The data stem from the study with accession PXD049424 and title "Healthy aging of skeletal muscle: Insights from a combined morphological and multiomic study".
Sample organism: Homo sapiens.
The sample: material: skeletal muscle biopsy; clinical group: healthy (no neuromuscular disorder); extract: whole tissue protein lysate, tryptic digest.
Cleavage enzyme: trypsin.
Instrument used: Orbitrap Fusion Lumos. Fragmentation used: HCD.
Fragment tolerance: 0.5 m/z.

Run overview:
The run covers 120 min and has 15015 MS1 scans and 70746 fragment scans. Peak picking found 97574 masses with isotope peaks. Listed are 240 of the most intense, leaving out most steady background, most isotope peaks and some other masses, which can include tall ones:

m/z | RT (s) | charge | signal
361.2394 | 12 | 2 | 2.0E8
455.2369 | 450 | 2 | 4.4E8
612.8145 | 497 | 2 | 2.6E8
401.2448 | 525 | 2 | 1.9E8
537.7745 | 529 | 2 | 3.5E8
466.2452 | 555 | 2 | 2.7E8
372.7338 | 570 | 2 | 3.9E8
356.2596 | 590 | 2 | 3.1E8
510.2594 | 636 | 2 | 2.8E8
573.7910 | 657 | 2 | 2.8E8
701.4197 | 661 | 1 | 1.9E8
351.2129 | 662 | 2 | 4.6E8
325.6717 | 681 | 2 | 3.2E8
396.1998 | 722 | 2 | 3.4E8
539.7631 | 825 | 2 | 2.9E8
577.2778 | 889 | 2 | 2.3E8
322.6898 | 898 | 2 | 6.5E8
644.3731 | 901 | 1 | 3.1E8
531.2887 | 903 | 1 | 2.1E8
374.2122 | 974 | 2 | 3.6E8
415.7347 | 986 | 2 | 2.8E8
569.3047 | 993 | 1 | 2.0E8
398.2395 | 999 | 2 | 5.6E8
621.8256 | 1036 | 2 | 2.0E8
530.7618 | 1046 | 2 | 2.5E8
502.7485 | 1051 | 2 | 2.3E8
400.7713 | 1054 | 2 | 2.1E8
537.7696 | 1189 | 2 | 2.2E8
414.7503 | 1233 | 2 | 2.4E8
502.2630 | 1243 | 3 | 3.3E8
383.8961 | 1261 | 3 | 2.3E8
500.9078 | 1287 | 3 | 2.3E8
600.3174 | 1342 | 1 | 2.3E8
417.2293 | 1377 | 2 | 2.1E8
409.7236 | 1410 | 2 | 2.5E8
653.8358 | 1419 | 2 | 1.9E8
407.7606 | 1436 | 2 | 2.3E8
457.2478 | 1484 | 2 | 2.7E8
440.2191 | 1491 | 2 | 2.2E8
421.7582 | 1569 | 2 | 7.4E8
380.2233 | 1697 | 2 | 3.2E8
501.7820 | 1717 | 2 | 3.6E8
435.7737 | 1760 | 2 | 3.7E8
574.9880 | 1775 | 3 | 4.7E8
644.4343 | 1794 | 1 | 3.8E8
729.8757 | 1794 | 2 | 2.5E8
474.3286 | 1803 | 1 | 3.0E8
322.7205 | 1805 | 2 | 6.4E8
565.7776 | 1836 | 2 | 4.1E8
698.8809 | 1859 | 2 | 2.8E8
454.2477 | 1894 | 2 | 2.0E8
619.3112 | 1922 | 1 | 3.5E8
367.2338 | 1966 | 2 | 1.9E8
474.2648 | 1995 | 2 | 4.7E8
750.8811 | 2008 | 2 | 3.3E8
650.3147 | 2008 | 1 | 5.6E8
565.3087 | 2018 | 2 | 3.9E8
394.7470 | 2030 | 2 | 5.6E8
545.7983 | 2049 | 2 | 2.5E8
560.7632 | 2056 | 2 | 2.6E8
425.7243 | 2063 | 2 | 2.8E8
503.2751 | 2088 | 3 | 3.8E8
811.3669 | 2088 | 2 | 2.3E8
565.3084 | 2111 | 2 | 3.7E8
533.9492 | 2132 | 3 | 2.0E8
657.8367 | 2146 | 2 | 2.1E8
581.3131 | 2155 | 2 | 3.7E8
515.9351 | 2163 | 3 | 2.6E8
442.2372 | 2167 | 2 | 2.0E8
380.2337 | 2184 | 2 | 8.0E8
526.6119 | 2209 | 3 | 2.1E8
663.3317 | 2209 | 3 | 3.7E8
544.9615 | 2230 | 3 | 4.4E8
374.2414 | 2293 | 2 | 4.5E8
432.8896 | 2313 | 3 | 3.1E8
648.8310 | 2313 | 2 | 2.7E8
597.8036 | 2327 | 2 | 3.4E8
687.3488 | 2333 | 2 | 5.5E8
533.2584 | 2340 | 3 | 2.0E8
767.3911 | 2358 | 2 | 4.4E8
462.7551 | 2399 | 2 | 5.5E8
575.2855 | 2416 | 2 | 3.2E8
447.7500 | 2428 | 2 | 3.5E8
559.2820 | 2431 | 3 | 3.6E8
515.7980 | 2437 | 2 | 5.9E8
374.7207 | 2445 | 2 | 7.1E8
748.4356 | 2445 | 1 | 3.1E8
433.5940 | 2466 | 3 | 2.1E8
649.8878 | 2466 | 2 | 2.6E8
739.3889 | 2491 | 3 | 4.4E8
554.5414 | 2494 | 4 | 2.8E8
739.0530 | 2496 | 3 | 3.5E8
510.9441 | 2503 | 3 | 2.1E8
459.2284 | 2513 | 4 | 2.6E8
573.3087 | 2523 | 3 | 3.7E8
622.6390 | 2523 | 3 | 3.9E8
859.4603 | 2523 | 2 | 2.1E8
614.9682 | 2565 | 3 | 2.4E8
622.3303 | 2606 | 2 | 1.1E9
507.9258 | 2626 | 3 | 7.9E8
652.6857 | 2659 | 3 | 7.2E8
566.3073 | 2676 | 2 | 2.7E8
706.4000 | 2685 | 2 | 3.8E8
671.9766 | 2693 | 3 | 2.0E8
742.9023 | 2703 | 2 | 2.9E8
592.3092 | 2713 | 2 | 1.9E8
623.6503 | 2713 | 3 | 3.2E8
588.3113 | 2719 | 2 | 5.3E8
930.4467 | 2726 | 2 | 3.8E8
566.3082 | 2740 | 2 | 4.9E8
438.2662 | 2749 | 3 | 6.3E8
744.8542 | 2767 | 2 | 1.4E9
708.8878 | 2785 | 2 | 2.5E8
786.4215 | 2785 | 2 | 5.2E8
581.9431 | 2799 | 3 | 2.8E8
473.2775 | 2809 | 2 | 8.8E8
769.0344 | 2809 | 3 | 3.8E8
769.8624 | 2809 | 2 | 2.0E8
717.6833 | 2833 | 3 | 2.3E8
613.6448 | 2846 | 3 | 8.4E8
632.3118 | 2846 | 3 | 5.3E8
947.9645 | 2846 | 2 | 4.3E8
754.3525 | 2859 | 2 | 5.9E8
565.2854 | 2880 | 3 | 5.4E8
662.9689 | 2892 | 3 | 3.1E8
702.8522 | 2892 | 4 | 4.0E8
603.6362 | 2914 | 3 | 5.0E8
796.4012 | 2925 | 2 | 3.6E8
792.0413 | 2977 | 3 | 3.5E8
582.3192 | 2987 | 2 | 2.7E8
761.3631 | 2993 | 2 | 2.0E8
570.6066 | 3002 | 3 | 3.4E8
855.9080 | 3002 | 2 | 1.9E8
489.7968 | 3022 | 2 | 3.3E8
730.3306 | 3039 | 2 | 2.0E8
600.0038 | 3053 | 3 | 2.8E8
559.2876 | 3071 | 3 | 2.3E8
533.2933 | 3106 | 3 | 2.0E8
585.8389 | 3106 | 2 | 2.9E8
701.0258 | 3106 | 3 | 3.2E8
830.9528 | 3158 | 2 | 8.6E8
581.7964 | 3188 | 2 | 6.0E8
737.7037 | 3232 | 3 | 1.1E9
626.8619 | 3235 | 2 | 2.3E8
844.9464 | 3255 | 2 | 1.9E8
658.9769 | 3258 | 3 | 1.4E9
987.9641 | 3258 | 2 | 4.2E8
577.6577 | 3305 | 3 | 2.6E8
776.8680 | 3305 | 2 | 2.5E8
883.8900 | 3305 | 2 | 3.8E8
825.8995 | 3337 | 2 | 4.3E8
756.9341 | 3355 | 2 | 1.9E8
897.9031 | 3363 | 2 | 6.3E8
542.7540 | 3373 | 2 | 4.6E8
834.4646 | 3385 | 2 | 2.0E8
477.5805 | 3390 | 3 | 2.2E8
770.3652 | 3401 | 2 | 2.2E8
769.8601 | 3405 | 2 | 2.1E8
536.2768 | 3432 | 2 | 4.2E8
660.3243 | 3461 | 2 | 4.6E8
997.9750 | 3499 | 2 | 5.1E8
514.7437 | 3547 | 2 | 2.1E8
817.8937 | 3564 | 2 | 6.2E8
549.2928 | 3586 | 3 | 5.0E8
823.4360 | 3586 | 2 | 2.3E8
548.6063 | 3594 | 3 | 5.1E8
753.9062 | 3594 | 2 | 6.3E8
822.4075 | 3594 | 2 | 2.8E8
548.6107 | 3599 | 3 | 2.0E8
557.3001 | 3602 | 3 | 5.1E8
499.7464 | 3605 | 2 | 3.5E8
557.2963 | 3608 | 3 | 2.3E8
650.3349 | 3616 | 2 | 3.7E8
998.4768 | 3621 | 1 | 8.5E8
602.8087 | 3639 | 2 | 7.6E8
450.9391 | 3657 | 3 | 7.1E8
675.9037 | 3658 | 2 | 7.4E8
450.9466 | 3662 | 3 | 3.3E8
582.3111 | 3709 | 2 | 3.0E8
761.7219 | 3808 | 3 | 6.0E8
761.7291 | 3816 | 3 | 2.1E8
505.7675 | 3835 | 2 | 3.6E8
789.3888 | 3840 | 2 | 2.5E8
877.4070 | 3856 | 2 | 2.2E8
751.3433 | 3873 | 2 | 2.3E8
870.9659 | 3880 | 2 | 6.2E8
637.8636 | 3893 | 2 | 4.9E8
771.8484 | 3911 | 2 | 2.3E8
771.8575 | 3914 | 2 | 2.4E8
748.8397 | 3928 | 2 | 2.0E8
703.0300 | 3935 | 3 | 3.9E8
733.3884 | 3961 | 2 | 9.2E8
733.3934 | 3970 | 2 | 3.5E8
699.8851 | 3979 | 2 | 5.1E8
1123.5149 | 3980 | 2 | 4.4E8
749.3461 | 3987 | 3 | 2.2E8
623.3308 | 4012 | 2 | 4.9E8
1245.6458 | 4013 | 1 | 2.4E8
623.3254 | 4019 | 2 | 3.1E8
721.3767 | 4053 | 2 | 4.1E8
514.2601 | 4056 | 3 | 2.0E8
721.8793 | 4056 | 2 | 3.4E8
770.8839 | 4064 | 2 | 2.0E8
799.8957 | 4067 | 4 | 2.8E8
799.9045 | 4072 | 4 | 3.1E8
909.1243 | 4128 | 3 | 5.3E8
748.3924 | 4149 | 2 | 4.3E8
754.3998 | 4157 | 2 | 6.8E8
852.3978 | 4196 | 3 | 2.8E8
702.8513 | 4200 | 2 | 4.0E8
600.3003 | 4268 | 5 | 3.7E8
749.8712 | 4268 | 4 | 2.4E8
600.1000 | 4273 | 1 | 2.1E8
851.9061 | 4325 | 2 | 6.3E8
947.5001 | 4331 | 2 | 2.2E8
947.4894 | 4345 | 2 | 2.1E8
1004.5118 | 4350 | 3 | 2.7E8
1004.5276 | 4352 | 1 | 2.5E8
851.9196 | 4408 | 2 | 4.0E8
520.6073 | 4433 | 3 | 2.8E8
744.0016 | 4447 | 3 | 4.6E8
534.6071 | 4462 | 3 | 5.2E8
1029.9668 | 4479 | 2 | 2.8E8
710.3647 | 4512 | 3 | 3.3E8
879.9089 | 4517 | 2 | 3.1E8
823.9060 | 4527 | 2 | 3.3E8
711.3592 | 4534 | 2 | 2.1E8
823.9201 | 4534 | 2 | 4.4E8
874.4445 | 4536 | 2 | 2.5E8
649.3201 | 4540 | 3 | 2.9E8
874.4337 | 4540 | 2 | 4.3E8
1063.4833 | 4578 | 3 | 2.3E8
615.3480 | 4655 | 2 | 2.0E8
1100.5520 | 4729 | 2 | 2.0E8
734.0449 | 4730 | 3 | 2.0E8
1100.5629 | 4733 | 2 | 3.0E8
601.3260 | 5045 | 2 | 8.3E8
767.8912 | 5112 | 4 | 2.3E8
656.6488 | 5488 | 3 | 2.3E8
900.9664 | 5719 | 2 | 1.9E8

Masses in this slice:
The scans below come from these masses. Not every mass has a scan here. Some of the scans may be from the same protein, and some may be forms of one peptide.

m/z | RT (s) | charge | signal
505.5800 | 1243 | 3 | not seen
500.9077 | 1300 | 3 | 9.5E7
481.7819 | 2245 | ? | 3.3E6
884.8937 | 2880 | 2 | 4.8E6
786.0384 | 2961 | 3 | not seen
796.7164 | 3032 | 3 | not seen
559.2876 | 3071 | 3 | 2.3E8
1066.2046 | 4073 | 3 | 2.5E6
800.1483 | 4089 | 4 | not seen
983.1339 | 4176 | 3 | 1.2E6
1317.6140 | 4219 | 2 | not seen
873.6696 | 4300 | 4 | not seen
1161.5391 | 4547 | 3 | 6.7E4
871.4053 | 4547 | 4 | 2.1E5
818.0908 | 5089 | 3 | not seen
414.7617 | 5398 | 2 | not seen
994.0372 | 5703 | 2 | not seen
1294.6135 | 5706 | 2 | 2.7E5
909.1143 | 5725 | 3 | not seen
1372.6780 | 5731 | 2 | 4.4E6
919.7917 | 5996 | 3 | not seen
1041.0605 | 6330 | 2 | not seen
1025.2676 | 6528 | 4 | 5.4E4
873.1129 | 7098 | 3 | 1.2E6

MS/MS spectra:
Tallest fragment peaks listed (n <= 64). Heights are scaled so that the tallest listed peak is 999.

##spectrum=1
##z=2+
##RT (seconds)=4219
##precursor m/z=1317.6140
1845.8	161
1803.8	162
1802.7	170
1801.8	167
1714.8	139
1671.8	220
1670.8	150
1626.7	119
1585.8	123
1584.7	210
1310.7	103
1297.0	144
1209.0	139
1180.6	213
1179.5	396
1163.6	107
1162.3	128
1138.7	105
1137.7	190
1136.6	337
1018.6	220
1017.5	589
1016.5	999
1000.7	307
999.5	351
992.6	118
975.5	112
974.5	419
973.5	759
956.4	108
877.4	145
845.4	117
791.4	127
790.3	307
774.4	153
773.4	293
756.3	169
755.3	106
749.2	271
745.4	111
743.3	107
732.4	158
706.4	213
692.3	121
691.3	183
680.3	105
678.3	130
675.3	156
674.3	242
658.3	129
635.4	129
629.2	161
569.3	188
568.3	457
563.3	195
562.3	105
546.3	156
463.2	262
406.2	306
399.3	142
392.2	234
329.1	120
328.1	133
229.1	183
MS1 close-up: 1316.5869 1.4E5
Suggested sequence: DLYANNVMSGGTTMYPGIADR[+0.9840]MQK
Estimated probability: 0.75
Other candidates: DLYANNVMSGGTTMYPGIADRMQ[+0.9840]K (0.15)
Localization is not certain.
What each peak is for the leading candidate: 406.2 y3; 563.3 y4; 678.3 y5; 749.2 y6; 1016.5 y9; 1179.5 y10; 1310.7 y11; 706.4 y12^2; 1626.7 y15; 229.1 b2; 392.2 b3; 463.2 b4; 691.3 b6; 790.3 b7; 546.3 y4-NH3; 732.4 y6-NH3; 845.4 y7-NH3; 999.5 y9-NH3; 674.3 b6-NH3; 773.4 b7-NH3; 774.4 b7-NH3 iso1; 791.4 b7 iso1; 1017.5 y9 iso1; 1180.6 y10 iso1

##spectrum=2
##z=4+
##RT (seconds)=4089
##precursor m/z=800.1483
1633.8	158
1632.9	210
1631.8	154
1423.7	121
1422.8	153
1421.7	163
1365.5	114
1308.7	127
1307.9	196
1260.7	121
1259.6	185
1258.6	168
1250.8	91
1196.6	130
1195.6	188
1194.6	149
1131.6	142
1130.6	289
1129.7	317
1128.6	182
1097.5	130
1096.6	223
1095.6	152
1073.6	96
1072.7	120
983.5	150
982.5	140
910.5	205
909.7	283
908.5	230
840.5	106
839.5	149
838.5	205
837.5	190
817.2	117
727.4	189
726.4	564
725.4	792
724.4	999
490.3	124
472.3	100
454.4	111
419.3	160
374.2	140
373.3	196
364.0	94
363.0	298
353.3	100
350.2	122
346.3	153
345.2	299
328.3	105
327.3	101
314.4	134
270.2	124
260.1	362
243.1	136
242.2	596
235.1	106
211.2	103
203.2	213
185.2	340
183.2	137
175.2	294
Suggested sequence: no confident match

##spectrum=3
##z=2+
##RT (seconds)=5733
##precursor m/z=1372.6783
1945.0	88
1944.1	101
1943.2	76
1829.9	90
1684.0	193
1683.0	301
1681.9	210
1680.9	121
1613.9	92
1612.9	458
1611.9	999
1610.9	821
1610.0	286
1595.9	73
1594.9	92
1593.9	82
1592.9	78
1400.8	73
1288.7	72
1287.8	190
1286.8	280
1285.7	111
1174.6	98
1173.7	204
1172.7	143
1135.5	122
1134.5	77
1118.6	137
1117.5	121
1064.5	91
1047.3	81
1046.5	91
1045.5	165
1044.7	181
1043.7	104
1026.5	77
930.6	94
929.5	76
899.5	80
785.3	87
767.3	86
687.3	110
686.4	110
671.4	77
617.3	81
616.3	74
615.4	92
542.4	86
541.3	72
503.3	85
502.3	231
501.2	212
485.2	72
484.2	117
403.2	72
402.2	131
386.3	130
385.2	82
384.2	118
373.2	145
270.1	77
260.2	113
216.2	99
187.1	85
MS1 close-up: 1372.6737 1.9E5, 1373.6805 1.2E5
Suggested sequence: DATNVGDEGGFAPNILEN[+0.9840]NEALELLK
Estimated probability: 0.30
Other candidates: DATNVGDEGGFAPNILENNEALELLK via the M+1 peak (0.25); DATNVGDEGGFAPNILENN[+0.9840]EALELLK (0.20); DATNVGDEGGFAPN[+0.9840]ILENNEALELLK (0.10)
What each peak is for the leading candidate: 373.2 y3; 502.3 y4; 615.4 y5; 686.4 y6; 929.5 y8; 1044.7 y9; 1173.7 y10; 1286.8 y11; 1610.9 y14; 1681.9 y15; 1943.2 y18; 187.1 b2; 402.2 b4; 501.2 b5; 1134.5 b12; 1026.5 y9-H2O; 1592.9 y14-H2O; 270.1 b3-H2O; 384.2 b4-H2O; 484.2 b5-NH3; 541.3 b6-NH3; 785.3 b8-NH3; 899.5 b10-NH3; 1117.5 b12-NH3; 1683.0 b17-H2O; 260.2 y2 or a3; 503.3 y4 iso1; 1174.6 y10 iso1; 1287.8 y11 iso1; 1593.9 y14-H2O iso1; 1611.9 y14 iso1; 1684.0 b17-H2O iso1; 1944.1 y18 iso1

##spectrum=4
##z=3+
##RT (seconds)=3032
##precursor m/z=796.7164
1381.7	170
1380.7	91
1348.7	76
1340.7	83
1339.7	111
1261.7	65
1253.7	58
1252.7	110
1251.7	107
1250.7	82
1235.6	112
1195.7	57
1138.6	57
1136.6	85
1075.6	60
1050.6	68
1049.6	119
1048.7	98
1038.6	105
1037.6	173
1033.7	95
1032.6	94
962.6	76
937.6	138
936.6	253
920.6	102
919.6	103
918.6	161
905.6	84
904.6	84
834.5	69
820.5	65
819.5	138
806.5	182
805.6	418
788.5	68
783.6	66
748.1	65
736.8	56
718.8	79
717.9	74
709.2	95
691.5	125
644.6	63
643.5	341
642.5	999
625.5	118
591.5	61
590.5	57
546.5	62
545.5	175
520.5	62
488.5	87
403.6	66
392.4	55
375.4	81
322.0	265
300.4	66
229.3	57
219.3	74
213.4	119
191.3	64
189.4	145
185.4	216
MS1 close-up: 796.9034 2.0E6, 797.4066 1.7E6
Suggested sequence: KDLYANNVMSGGTTMYPGIADR[+14.0157]
Estimated probability: 0.80
Other candidates: KDLYANNVMSGGTTMYPGIAD[+14.0157]R (0.05)
Localization is not certain.
What each peak is for the leading candidate: 189.4 y1; 375.4 y3; 488.5 y4; 545.5 y5; 642.5 y6; 322.0 y6^2; 805.6 y7; 936.6 y8; 1037.6 y9; 1138.6 y10; 1195.7 y11; 1252.7 y12; 1339.7 y13; 520.5 b4; 591.5 b5; 819.5 b7; 918.6 b8; 1049.6 b9; 1136.6 b10; 1250.7 b12; 788.5 y7-NH3; 1032.6 b9-NH3; 717.9 b14-H2O^2; 783.6 b15-H2O^2; 546.5 y5 iso1; 643.5 y6 iso1; 806.5 y7 iso1; 820.5 b7 iso1; 919.6 b8 iso1; 937.6 y8 iso1; 1038.6 y9 iso1; 1050.6 b9 iso1; 1253.7 y12 iso1; 1340.7 y13 iso1

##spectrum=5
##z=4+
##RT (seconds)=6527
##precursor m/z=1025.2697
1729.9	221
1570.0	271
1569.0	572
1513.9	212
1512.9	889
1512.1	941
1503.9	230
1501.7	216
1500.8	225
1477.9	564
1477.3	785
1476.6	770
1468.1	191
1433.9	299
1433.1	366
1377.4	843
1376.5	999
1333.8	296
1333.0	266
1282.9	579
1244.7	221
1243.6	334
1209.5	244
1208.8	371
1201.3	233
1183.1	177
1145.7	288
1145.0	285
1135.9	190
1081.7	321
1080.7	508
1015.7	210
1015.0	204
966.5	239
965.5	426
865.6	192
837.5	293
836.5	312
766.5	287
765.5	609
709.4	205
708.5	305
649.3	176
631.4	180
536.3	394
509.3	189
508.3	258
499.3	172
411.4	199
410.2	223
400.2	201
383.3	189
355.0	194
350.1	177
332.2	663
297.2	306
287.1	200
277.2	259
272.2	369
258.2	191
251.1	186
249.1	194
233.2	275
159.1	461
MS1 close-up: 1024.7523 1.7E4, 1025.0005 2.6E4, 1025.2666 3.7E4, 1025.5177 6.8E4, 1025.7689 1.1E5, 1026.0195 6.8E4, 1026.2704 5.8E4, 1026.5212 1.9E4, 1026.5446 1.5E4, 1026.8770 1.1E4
Suggested sequence: YSVWIGGSILASLSTFQQMWITKQEYDEAGPSIVHR
Estimated probability: 0.99
What each peak is: 708.5 y6; 355.0 y6^2; 765.5 y7; 383.3 y7^2; 836.5 y8; 965.5 y9; 1243.6 y11; 1500.8 y13; 1729.9 y15; 865.6 y15^2; 1015.0 y17^2; 1080.7 y18^2; 1208.8 y20^2; 1333.0 y22^2; 1376.5 y23^2; 1433.1 y24^2; 1476.6 y25^2; 1512.1 y26^2; 251.1 b2; 350.1 b3; 536.3 b4; 649.3 b5; 233.2 b2-H2O; 332.2 b3-H2O; 631.4 b5-H2O; 508.3 a4; 159.1 immonium W; 766.5 y7 iso1; 966.5 y9 iso1; 1244.7 y11 iso1; 1501.7 y13 iso1

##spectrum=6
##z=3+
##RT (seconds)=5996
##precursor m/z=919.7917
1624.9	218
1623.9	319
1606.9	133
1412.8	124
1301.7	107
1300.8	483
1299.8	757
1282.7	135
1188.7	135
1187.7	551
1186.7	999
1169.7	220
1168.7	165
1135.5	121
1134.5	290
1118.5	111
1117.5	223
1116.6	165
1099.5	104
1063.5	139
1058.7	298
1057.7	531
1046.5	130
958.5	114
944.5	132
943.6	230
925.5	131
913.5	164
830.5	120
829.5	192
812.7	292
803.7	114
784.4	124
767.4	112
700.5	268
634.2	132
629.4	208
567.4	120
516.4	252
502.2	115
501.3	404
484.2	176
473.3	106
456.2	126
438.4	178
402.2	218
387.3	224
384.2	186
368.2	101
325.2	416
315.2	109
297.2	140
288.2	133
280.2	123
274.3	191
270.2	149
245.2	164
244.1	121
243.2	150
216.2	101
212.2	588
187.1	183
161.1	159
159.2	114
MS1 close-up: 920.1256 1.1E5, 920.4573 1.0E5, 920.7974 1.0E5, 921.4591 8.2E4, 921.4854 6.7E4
Suggested sequence: not identified

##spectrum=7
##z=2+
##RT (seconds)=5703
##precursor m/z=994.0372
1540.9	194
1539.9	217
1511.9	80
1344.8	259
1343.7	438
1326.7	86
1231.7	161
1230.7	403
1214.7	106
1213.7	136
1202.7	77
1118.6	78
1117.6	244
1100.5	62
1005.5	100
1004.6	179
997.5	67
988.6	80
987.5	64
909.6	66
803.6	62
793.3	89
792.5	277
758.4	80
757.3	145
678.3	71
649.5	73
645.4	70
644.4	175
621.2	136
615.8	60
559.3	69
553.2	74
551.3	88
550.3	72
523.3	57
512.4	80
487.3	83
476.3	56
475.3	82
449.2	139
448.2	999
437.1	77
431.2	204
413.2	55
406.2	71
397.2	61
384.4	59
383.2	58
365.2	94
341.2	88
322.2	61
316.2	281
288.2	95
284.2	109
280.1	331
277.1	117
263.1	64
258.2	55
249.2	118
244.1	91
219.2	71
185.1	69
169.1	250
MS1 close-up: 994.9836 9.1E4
Suggested sequence: HIADLAGNPDLILPVPAFN
Estimated probability: 0.99
What each peak is: 280.1 y2; 448.2 y4; 644.4 y6; 757.3 y7; 322.2 b3; 437.1 b4; 550.3 b5; 621.2 b6; 678.3 b7; 792.5 b8; 1004.6 b10; 1117.6 b11; 559.3 b11^2; 1230.7 b12; 615.8 b12^2; 1343.7 b13; 1539.9 b15; 263.1 y2-NH3; 431.2 y4-NH3; 987.5 b10-NH3; 1100.5 b11-NH3; 1213.7 b12-NH3; 1326.7 b13-NH3; 1202.7 a12; 1511.9 a15; 449.2 y4 iso1; 645.4 y6 iso1; 758.4 y7 iso1; 793.3 b8 iso1; 1005.5 b10 iso1; 1118.6 b11 iso1; 1214.7 b12-NH3 iso1; 1231.7 b12 iso1; 1344.8 b13 iso1; 1540.9 b15 iso1

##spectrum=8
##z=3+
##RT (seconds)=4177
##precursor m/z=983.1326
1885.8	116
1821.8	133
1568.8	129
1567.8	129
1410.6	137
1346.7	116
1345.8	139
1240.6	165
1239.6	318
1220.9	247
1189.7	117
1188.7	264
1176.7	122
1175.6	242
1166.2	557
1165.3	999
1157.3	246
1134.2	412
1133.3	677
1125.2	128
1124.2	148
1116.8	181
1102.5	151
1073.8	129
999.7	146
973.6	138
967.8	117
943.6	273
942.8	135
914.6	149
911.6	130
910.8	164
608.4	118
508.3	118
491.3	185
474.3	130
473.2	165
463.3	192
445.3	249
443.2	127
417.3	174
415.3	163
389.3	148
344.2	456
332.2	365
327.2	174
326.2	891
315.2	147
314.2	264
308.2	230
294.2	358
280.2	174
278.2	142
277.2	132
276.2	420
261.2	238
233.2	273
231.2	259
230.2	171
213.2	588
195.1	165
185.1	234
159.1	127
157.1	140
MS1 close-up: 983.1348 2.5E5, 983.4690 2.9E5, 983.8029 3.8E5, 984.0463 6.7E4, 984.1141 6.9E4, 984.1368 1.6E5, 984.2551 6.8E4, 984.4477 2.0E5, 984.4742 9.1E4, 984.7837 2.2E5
Suggested sequence: ETLFQPSFIGMESAGIHETTYNSIM[+15.9949]K
Estimated probability: 0.99
What each peak is: 294.2 y2; 608.4 y5; 973.6 y8; 1102.5 y9; 1239.6 y10; 1567.8 y14; 942.8 y17^2; 999.7 y18^2; 1116.8 y20^2; 1165.3 y21^2; 231.2 b2; 344.2 b3; 491.3 b4; 276.2 y2-H2O; 389.3 y3-H2O; 213.2 b2-H2O; 326.2 b3-H2O; 473.2 b4-H2O; 463.3 a4; 914.6 y16^2 or b17-H2O^2; 1240.6 y10 iso1; 1568.8 y14 iso1

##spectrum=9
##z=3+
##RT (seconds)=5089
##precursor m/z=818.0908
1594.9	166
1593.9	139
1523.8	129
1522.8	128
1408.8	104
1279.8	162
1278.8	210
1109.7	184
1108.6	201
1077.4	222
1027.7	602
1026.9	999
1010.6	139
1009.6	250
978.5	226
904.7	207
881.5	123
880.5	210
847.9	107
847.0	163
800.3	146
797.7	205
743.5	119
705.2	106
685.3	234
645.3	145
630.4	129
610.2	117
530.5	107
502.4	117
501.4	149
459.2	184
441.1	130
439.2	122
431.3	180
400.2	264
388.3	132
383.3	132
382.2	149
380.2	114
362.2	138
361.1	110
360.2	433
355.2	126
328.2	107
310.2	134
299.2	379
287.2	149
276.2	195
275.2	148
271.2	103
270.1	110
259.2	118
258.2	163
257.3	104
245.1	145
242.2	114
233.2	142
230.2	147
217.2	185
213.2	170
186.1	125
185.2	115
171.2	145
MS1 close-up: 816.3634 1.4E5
Suggested sequence: unidentified

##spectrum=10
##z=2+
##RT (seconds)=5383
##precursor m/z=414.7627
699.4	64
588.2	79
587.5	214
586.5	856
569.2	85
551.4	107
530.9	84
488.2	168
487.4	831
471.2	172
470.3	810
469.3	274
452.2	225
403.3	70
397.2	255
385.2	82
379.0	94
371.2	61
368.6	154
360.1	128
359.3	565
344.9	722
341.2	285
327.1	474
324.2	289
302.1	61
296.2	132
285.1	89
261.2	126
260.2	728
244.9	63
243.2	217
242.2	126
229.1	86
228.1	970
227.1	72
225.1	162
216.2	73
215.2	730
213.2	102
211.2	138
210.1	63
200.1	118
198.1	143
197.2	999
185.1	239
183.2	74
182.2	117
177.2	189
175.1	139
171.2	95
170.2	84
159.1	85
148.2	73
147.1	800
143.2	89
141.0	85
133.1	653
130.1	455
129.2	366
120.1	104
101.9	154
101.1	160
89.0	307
Suggested sequence: ELVQVLK
Estimated probability: 0.99
What each peak is: 147.1 y1; 260.2 y2; 359.3 y3; 487.4 y4; 586.5 y5; 699.4 y6; 243.2 b2; 470.3 b4; 129.2 y1-H2O; 242.2 y2-H2O; 225.1 b2-H2O; 324.2 b3-H2O; 452.2 b4-H2O; 551.4 b5-H2O; 215.2 a2; 360.1 y3 iso1; 471.2 b4 iso1; 488.2 y4 iso1; 587.5 y5 iso1

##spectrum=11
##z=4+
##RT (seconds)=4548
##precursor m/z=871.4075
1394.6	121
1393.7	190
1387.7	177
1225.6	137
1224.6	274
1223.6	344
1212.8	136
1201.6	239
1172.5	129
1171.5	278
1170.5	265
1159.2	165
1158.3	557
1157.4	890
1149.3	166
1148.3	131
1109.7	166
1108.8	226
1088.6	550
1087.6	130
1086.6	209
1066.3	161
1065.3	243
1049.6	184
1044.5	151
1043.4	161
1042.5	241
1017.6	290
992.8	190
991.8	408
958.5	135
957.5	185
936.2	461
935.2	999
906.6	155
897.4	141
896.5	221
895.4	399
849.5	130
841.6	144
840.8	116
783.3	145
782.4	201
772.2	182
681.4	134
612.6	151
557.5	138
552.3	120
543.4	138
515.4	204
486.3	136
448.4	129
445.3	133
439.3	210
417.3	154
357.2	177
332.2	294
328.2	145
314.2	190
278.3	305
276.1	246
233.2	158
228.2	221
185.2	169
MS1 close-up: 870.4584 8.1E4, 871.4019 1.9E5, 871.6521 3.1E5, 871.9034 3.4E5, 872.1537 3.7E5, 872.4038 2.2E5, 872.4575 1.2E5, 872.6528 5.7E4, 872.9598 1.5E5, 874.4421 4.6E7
Suggested sequence: FRC[+47.9847]PETLFQPSFIGMESAGIHETTYNSIMK
Estimated probability: 0.85
What each peak is: 278.3 y2; 957.5 y8; 1086.6 y9; 1223.6 y10; 1393.7 y12; 840.8 y15^2; 906.6 y16^2; 935.2 y17^2; 991.8 y18^2; 1108.8 y20^2; 1157.4 y21^2; 228.2 b3^2; 552.3 b4; 681.4 b5; 782.4 b6; 895.4 b7; 448.4 b7^2; 1042.5 b8; 1170.5 b9; 276.1 a2; 1065.3 y19^2 or b19-H2O^2; 896.5 b7 iso1; 958.5 y8 iso1; 1043.4 b8 iso1; 1087.6 y9 iso1; 1224.6 y10 iso1; 1394.6 y12 iso1

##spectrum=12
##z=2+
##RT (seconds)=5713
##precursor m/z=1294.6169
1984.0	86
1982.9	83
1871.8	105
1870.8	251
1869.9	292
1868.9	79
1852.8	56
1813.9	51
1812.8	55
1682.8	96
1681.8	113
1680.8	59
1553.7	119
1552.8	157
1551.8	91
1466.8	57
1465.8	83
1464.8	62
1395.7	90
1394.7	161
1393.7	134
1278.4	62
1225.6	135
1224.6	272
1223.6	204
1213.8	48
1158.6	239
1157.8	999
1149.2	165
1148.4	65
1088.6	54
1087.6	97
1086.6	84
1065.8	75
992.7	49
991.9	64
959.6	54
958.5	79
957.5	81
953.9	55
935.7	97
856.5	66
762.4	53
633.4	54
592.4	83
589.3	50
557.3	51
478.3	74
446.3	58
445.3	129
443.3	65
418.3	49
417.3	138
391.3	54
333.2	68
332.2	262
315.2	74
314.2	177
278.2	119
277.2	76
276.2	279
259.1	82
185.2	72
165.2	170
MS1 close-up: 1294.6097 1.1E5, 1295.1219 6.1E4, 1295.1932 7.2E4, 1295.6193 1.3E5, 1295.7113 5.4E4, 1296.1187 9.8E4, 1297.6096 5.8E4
Relative to scan 11, this peptide measures about 894.38 Da lighter. Shared peaks include scan 11's y2, y8, y9, y10 and y12. Moved by the same mass: scan 11's b9 to 276.2 (b2 here).
Suggested sequence: FQPSFIGMESAGIHETTYNSIMK
Estimated probability: 0.99
What each peak is: 278.2 y2; 391.3 y3; 478.3 y4; 592.4 y5; 856.5 y7; 957.5 y8; 1086.6 y9; 1223.6 y10; 1393.7 y12; 1464.8 y13; 1551.8 y14; 1680.8 y15; 1868.9 y17; 276.2 b2; 259.1 b2-NH3; 443.3 b4-NH3; 589.3 b5-H2O; 1224.6 a12

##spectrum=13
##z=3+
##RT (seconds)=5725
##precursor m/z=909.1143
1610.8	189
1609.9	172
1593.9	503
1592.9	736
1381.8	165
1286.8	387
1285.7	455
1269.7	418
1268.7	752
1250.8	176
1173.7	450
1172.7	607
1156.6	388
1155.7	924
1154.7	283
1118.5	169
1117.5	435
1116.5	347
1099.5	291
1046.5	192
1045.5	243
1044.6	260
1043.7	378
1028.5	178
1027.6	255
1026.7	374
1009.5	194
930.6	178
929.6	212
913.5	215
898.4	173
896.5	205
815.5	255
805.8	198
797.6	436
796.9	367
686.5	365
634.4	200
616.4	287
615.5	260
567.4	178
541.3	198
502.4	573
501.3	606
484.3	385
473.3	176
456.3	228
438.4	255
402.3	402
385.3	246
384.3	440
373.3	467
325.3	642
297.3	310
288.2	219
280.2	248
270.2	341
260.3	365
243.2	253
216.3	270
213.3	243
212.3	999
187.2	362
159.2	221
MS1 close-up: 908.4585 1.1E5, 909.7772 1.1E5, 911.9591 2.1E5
Suggested sequence: no reliable match

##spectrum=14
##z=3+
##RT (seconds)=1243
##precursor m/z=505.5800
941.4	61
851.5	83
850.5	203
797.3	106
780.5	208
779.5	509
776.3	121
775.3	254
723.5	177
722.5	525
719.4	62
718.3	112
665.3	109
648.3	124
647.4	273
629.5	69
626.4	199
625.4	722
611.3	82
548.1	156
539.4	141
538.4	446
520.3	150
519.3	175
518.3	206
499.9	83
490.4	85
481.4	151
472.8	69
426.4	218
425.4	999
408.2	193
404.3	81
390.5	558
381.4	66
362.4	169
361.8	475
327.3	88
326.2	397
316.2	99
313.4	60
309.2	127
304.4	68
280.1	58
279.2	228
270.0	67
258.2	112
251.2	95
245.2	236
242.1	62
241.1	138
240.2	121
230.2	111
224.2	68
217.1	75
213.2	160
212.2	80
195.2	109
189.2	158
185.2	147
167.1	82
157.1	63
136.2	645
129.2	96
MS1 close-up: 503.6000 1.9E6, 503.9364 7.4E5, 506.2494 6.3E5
Suggested sequence: QEYDEAGPSIVHR[+14.0157]
Estimated probability: 0.90
What each peak is: 189.2 y1; 326.2 y2; 425.4 y3; 213.2 y3^2; 538.4 y4; 270.0 y4^2; 625.4 y5; 313.4 y5^2; 722.5 y6; 361.8 y6^2; 779.5 y7; 390.5 y7^2; 850.5 y8; 490.4 y9^2; 548.1 y10^2; 629.5 y11^2; 258.2 b2; 665.3 b5; 309.2 y2-NH3; 408.2 y3-NH3; 381.4 y7-H2O^2; 240.2 b2-H2O; 241.1 b2-NH3; 518.3 b4-H2O; 647.4 b5-H2O; 775.3 b7-H2O; 230.2 a2; 499.9 precursor-H2O^3; 136.2 immonium Y; 426.4 y3 iso1; 539.4 y4 iso1; 626.4 y5 iso1; 723.5 y6 iso1; 776.3 b7-H2O iso1; 780.5 y7 iso1; 851.5 y8 iso1

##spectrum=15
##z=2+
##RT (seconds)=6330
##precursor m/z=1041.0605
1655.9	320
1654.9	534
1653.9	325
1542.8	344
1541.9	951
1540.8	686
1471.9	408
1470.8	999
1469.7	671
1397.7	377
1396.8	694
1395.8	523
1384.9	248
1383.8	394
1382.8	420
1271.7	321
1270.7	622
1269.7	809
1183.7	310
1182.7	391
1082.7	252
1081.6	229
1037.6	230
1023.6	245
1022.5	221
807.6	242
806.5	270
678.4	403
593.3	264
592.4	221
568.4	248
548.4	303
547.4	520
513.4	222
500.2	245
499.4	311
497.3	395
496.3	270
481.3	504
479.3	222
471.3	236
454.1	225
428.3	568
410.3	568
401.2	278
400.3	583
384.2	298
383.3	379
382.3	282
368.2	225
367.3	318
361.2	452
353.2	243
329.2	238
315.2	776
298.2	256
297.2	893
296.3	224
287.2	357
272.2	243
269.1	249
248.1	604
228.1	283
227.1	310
Suggested sequence: IGGSILASLSTFQQMWITK
Estimated probability: 0.99
What each peak is: 248.1 y2; 361.2 y3; 547.4 y4; 678.4 y5; 806.5 y6; 1081.6 y8; 1182.7 y9; 1269.7 y10; 1382.8 y11; 1469.7 y12; 1540.8 y13; 1653.9 y14; 315.2 b4; 428.3 b5; 297.2 b4-H2O; 410.3 b5-H2O; 287.2 a4; 400.3 a5; 513.4 a6; 1183.7 y9 iso1; 1270.7 y10 iso1; 1383.8 y11 iso1

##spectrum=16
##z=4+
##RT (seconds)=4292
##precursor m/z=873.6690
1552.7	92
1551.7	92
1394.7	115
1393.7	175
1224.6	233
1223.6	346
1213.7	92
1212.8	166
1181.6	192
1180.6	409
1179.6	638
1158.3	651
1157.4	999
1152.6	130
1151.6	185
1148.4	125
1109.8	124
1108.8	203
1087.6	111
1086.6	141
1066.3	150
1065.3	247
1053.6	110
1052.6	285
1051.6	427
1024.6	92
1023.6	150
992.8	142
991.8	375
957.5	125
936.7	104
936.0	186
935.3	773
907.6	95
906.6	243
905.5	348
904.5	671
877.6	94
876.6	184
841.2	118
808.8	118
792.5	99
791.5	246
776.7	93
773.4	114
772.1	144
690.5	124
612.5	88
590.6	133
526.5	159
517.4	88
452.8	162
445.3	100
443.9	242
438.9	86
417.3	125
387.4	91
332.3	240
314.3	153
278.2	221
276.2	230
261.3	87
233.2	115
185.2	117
Compared with scan 11, this peptide measures about 9.05 Da heavier. Shared peaks include scan 11's y8, y9, y10, y12, y17^2, y18^2, y20^2 and y21^2. Shifted by that mass, divided by the ion's charge: that scan's b5 to 690.5, b6 to 791.5, b7 to 904.5, b7^2 to 452.8, b8 to 1051.6.
Suggested sequence: FRC[+57.0215]PETLFQPSFIGMESAGIHETTYNSIMK
Estimated probability: 0.99
What each peak is: 278.2 y2; 957.5 y8; 1086.6 y9; 1223.6 y10; 612.5 y10^2; 1393.7 y12; 776.7 y14^2; 935.3 y17^2; 991.8 y18^2; 1065.3 y19^2; 1108.8 y20^2; 1157.4 y21^2; 772.1 y21^3; 690.5 b5; 791.5 b6; 904.5 b7; 452.8 b7^2; 1051.6 b8; 526.5 b8^2; 1179.6 b9; 590.6 b9^2; 773.4 b6-H2O; 276.2 a2; 1023.6 a8; 1151.6 a9; 841.2 y15^2 or b14^2; 792.5 b6 iso1; 905.5 b7 iso1; 1052.6 b8 iso1; 1087.6 y9 iso1; 1180.6 b9 iso1; 1224.6 y10 iso1; 1394.7 y12 iso1

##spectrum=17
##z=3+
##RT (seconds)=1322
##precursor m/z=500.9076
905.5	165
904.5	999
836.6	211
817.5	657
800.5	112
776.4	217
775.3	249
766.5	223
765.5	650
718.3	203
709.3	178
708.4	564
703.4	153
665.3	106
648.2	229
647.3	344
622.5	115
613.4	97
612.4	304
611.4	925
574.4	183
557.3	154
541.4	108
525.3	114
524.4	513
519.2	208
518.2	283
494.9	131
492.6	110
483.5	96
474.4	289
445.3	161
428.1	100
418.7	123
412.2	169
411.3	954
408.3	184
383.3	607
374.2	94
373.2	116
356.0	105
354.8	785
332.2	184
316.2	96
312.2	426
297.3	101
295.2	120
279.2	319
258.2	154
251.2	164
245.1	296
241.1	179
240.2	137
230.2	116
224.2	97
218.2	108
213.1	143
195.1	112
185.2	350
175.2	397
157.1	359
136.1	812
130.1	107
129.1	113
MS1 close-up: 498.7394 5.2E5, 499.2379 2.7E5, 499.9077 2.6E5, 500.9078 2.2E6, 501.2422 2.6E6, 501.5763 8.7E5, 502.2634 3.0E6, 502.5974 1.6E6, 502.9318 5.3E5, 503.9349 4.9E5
Compared with scan 14, this peptide measures about 14.02 Da lighter. The peaks in common include that scan's b2 and b5. Moved by the same mass: that scan's y1 to 175.2, y2 to 312.2, y3 to 411.3, y4 to 524.4, y5 to 611.4.
Suggested sequence: QEYDEAGPSIVHR
Estimated probability: 0.99
What each peak is: 175.2 y1; 312.2 y2; 411.3 y3; 524.4 y4; 611.4 y5; 708.4 y6; 354.8 y6^2; 765.5 y7; 383.3 y7^2; 836.6 y8; 418.7 y8^2; 483.5 y9^2; 622.5 y11^2; 258.2 b2; 665.3 b5; 295.2 y2-NH3; 240.2 b2-H2O; 241.1 b2-NH3; 518.2 b4-H2O; 647.3 b5-H2O; 718.3 b6-H2O; 775.3 b7-H2O; 230.2 a2; 157.1 y1-H2O or y2^2; 136.1 immonium Y; 412.2 y3 iso1; 525.3 y4 iso1; 612.4 y5 iso1; 709.3 y6 iso1; 766.5 y7 iso1

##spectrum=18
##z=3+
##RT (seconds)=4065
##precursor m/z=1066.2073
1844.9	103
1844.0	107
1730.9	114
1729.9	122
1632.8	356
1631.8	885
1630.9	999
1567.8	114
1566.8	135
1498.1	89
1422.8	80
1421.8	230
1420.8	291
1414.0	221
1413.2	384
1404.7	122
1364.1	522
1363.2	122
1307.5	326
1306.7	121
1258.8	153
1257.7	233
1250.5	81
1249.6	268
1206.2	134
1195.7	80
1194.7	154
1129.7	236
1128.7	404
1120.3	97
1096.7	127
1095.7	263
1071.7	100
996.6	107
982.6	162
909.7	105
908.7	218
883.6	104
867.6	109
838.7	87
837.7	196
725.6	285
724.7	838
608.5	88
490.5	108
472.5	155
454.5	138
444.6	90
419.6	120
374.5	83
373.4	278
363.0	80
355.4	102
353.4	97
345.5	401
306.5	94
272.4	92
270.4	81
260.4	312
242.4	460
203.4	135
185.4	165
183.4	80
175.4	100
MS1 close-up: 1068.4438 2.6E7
Suggested sequence: TTGIVLDSGDGVTHNVPIYEGYALPHAIMR
Estimated probability: 0.99
What each peak is: 175.4 y1; 306.5 y2; 490.5 y4; 724.7 y6; 363.0 y6^2; 837.7 y7; 908.7 y8; 1071.7 y9; 1128.7 y10; 1257.7 y11; 1420.8 y12; 1630.9 y14; 1729.9 y15; 1844.0 y16; 1249.6 y23^2; 1306.7 y24^2; 1363.2 y25^2; 1413.2 y26^2; 1498.1 y28^2; 203.4 b2; 260.4 b3; 373.4 b4; 472.5 b5; 1566.8 b16; 185.4 b2-H2O; 242.4 b3-H2O; 355.4 b4-H2O; 454.5 b5-H2O; 345.5 a4; 444.6 a5; 419.6 y3 or y7^2; 374.5 b4 iso1; 725.6 y6 iso1; 838.7 y7 iso1; 909.7 y8 iso1; 1129.7 y10 iso1; 1258.8 y11 iso1; 1421.8 y12 iso1; 1567.8 b16 iso1; 1631.8 y14 iso1; 1730.9 y15 iso1; 1844.9 y16 iso1

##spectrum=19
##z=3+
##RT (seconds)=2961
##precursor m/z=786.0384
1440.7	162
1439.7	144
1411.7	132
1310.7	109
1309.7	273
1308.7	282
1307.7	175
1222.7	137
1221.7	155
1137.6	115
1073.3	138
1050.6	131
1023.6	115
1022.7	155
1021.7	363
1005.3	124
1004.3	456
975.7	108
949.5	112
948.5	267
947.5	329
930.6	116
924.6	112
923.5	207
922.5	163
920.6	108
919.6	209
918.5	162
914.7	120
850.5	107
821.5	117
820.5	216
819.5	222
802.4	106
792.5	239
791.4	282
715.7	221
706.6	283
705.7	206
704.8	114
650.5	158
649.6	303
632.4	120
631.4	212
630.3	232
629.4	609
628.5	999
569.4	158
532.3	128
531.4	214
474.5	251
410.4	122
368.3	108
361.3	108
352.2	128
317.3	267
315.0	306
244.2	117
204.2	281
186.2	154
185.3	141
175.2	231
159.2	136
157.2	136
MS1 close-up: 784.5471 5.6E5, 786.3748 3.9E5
Suggested sequence: KDLYANNVMS[-18.0106]GGTTMYPGIADR
Estimated probability: 0.35
Other candidates: KDLYANNVMSGGT[-18.0106]TMYPGIADR (0.30); KDLYANNVMSGGTT[-18.0106]MYPGIADR (0.20)
Localization is not certain.
What each peak is for the leading candidate: 175.2 y1; 361.3 y3; 474.5 y4; 531.4 y5; 628.5 y6; 315.0 y6^2; 791.4 y7; 922.5 y8; 1023.6 y9; 1307.7 y13; 244.2 b2; 819.5 b7; 410.4 b7^2; 918.5 b8; 157.2 y1-H2O; 1221.7 y12-NH3; 1222.7 y12-NH3 iso1

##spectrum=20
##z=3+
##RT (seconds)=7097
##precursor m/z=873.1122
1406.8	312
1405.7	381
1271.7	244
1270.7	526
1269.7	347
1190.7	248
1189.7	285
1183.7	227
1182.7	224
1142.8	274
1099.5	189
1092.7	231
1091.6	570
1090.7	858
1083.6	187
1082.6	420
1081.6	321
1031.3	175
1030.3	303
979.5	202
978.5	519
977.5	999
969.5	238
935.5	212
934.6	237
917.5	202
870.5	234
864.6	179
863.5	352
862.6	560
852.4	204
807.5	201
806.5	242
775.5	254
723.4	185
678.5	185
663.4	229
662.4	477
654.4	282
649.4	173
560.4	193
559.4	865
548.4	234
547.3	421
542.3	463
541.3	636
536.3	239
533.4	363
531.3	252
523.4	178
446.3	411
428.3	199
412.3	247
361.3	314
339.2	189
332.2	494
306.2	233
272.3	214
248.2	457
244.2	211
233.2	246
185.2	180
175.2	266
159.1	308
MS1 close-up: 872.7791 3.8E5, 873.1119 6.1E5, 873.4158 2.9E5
Suggested sequence: YSVWIGGSILASLSTFQ[+0.9840]QMWITK
Estimated probability: 0.40
Other candidates: YSVWIGGSILASLSTFQQ[+0.9840]MWITK (0.30); YSVWIGGSILASLSTFQQMWITK via the M+1 peak (0.20)
What each peak is for the leading candidate: 248.2 y2; 361.3 y3; 547.3 y4; 678.5 y5; 806.5 y6; 1082.6 y8; 1183.7 y9; 1270.7 y10; 536.3 b4; 649.4 b5; 917.5 y7-H2O; 233.2 b2-H2O; 332.2 b3-H2O; 159.1 immonium W; 1083.6 y8 iso1; 1271.7 y10 iso1

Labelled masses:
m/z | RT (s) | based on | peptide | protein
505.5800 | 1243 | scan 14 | QEYDEAGPSIVHR[+14.0157] | ACTA1 (or a close relative)
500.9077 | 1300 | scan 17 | QEYDEAGPSIVHR | ACTA1 (or a close relative)
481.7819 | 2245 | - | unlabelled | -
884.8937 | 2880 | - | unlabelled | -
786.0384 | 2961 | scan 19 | KDLYANNVMS[-18.0106]GGTTMYPGIADR (site uncertain) | ACTA1
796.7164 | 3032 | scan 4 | KDLYANNVMSGGTTMYPGIADR[+14.0157] (site uncertain) | ACTA1
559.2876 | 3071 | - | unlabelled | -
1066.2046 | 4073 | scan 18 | TTGIVLDSGDGVTHNVPIYEGYALPHAIMR | ACTA1 (or a close relative)
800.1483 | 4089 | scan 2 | unlabelled | -
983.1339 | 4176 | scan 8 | ETLFQPSFIGMESAGIHETTYNSIM[+15.9949]K | ACTA1 (or a close relative)
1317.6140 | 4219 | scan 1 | DLYANNVMSGGTTMYPGIADR[+0.9840]MQK (site uncertain) | ACTA1
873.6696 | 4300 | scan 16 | FRC[+57.0215]PETLFQPSFIGMESAGIHETTYNSIMK | ACTA1 (or a close relative)
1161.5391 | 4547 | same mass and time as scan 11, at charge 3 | FRC[+47.9847]PETLFQPSFIGMESAGIHETTYNSIMK | ACTA1 (or a close relative)
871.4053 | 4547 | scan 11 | FRC[+47.9847]PETLFQPSFIGMESAGIHETTYNSIMK | ACTA1 (or a close relative)
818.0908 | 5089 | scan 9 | unlabelled | -
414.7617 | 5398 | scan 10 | ELVQVLK | NDUFA12
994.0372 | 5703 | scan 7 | HIADLAGNPDLILPVPAFN | ENO3
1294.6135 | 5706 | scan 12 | FQPSFIGMESAGIHETTYNSIMK | ACTA1 (or a close relative)
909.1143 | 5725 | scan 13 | unlabelled | -
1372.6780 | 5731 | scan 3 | DATNVGDEGGFAPNILEN[+0.9840]NEALELLK (only a guess) | ENO3, if the peptide is right
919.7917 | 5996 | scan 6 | unlabelled | -
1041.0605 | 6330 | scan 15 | IGGSILASLSTFQQMWITK | ACTA1
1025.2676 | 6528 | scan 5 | YSVWIGGSILASLSTFQQMWITKQEYDEAGPSIVHR | ACTA1
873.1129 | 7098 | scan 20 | YSVWIGGSILASLSTFQ[+0.9840]QMWITK (modification uncertain) | ACTA1

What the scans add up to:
- Scans 1, 4, 5, 8, 11, 12, 14, 15, 16, 17, 18, 19 and 20: 10 peptides of Actin, alpha skeletal muscle (ACTA1, P68133). These scans cover residues 150-179, 257-286, 293-317 and 339-374 of its 377 residues. 5 of the peptides could also come from a close relative.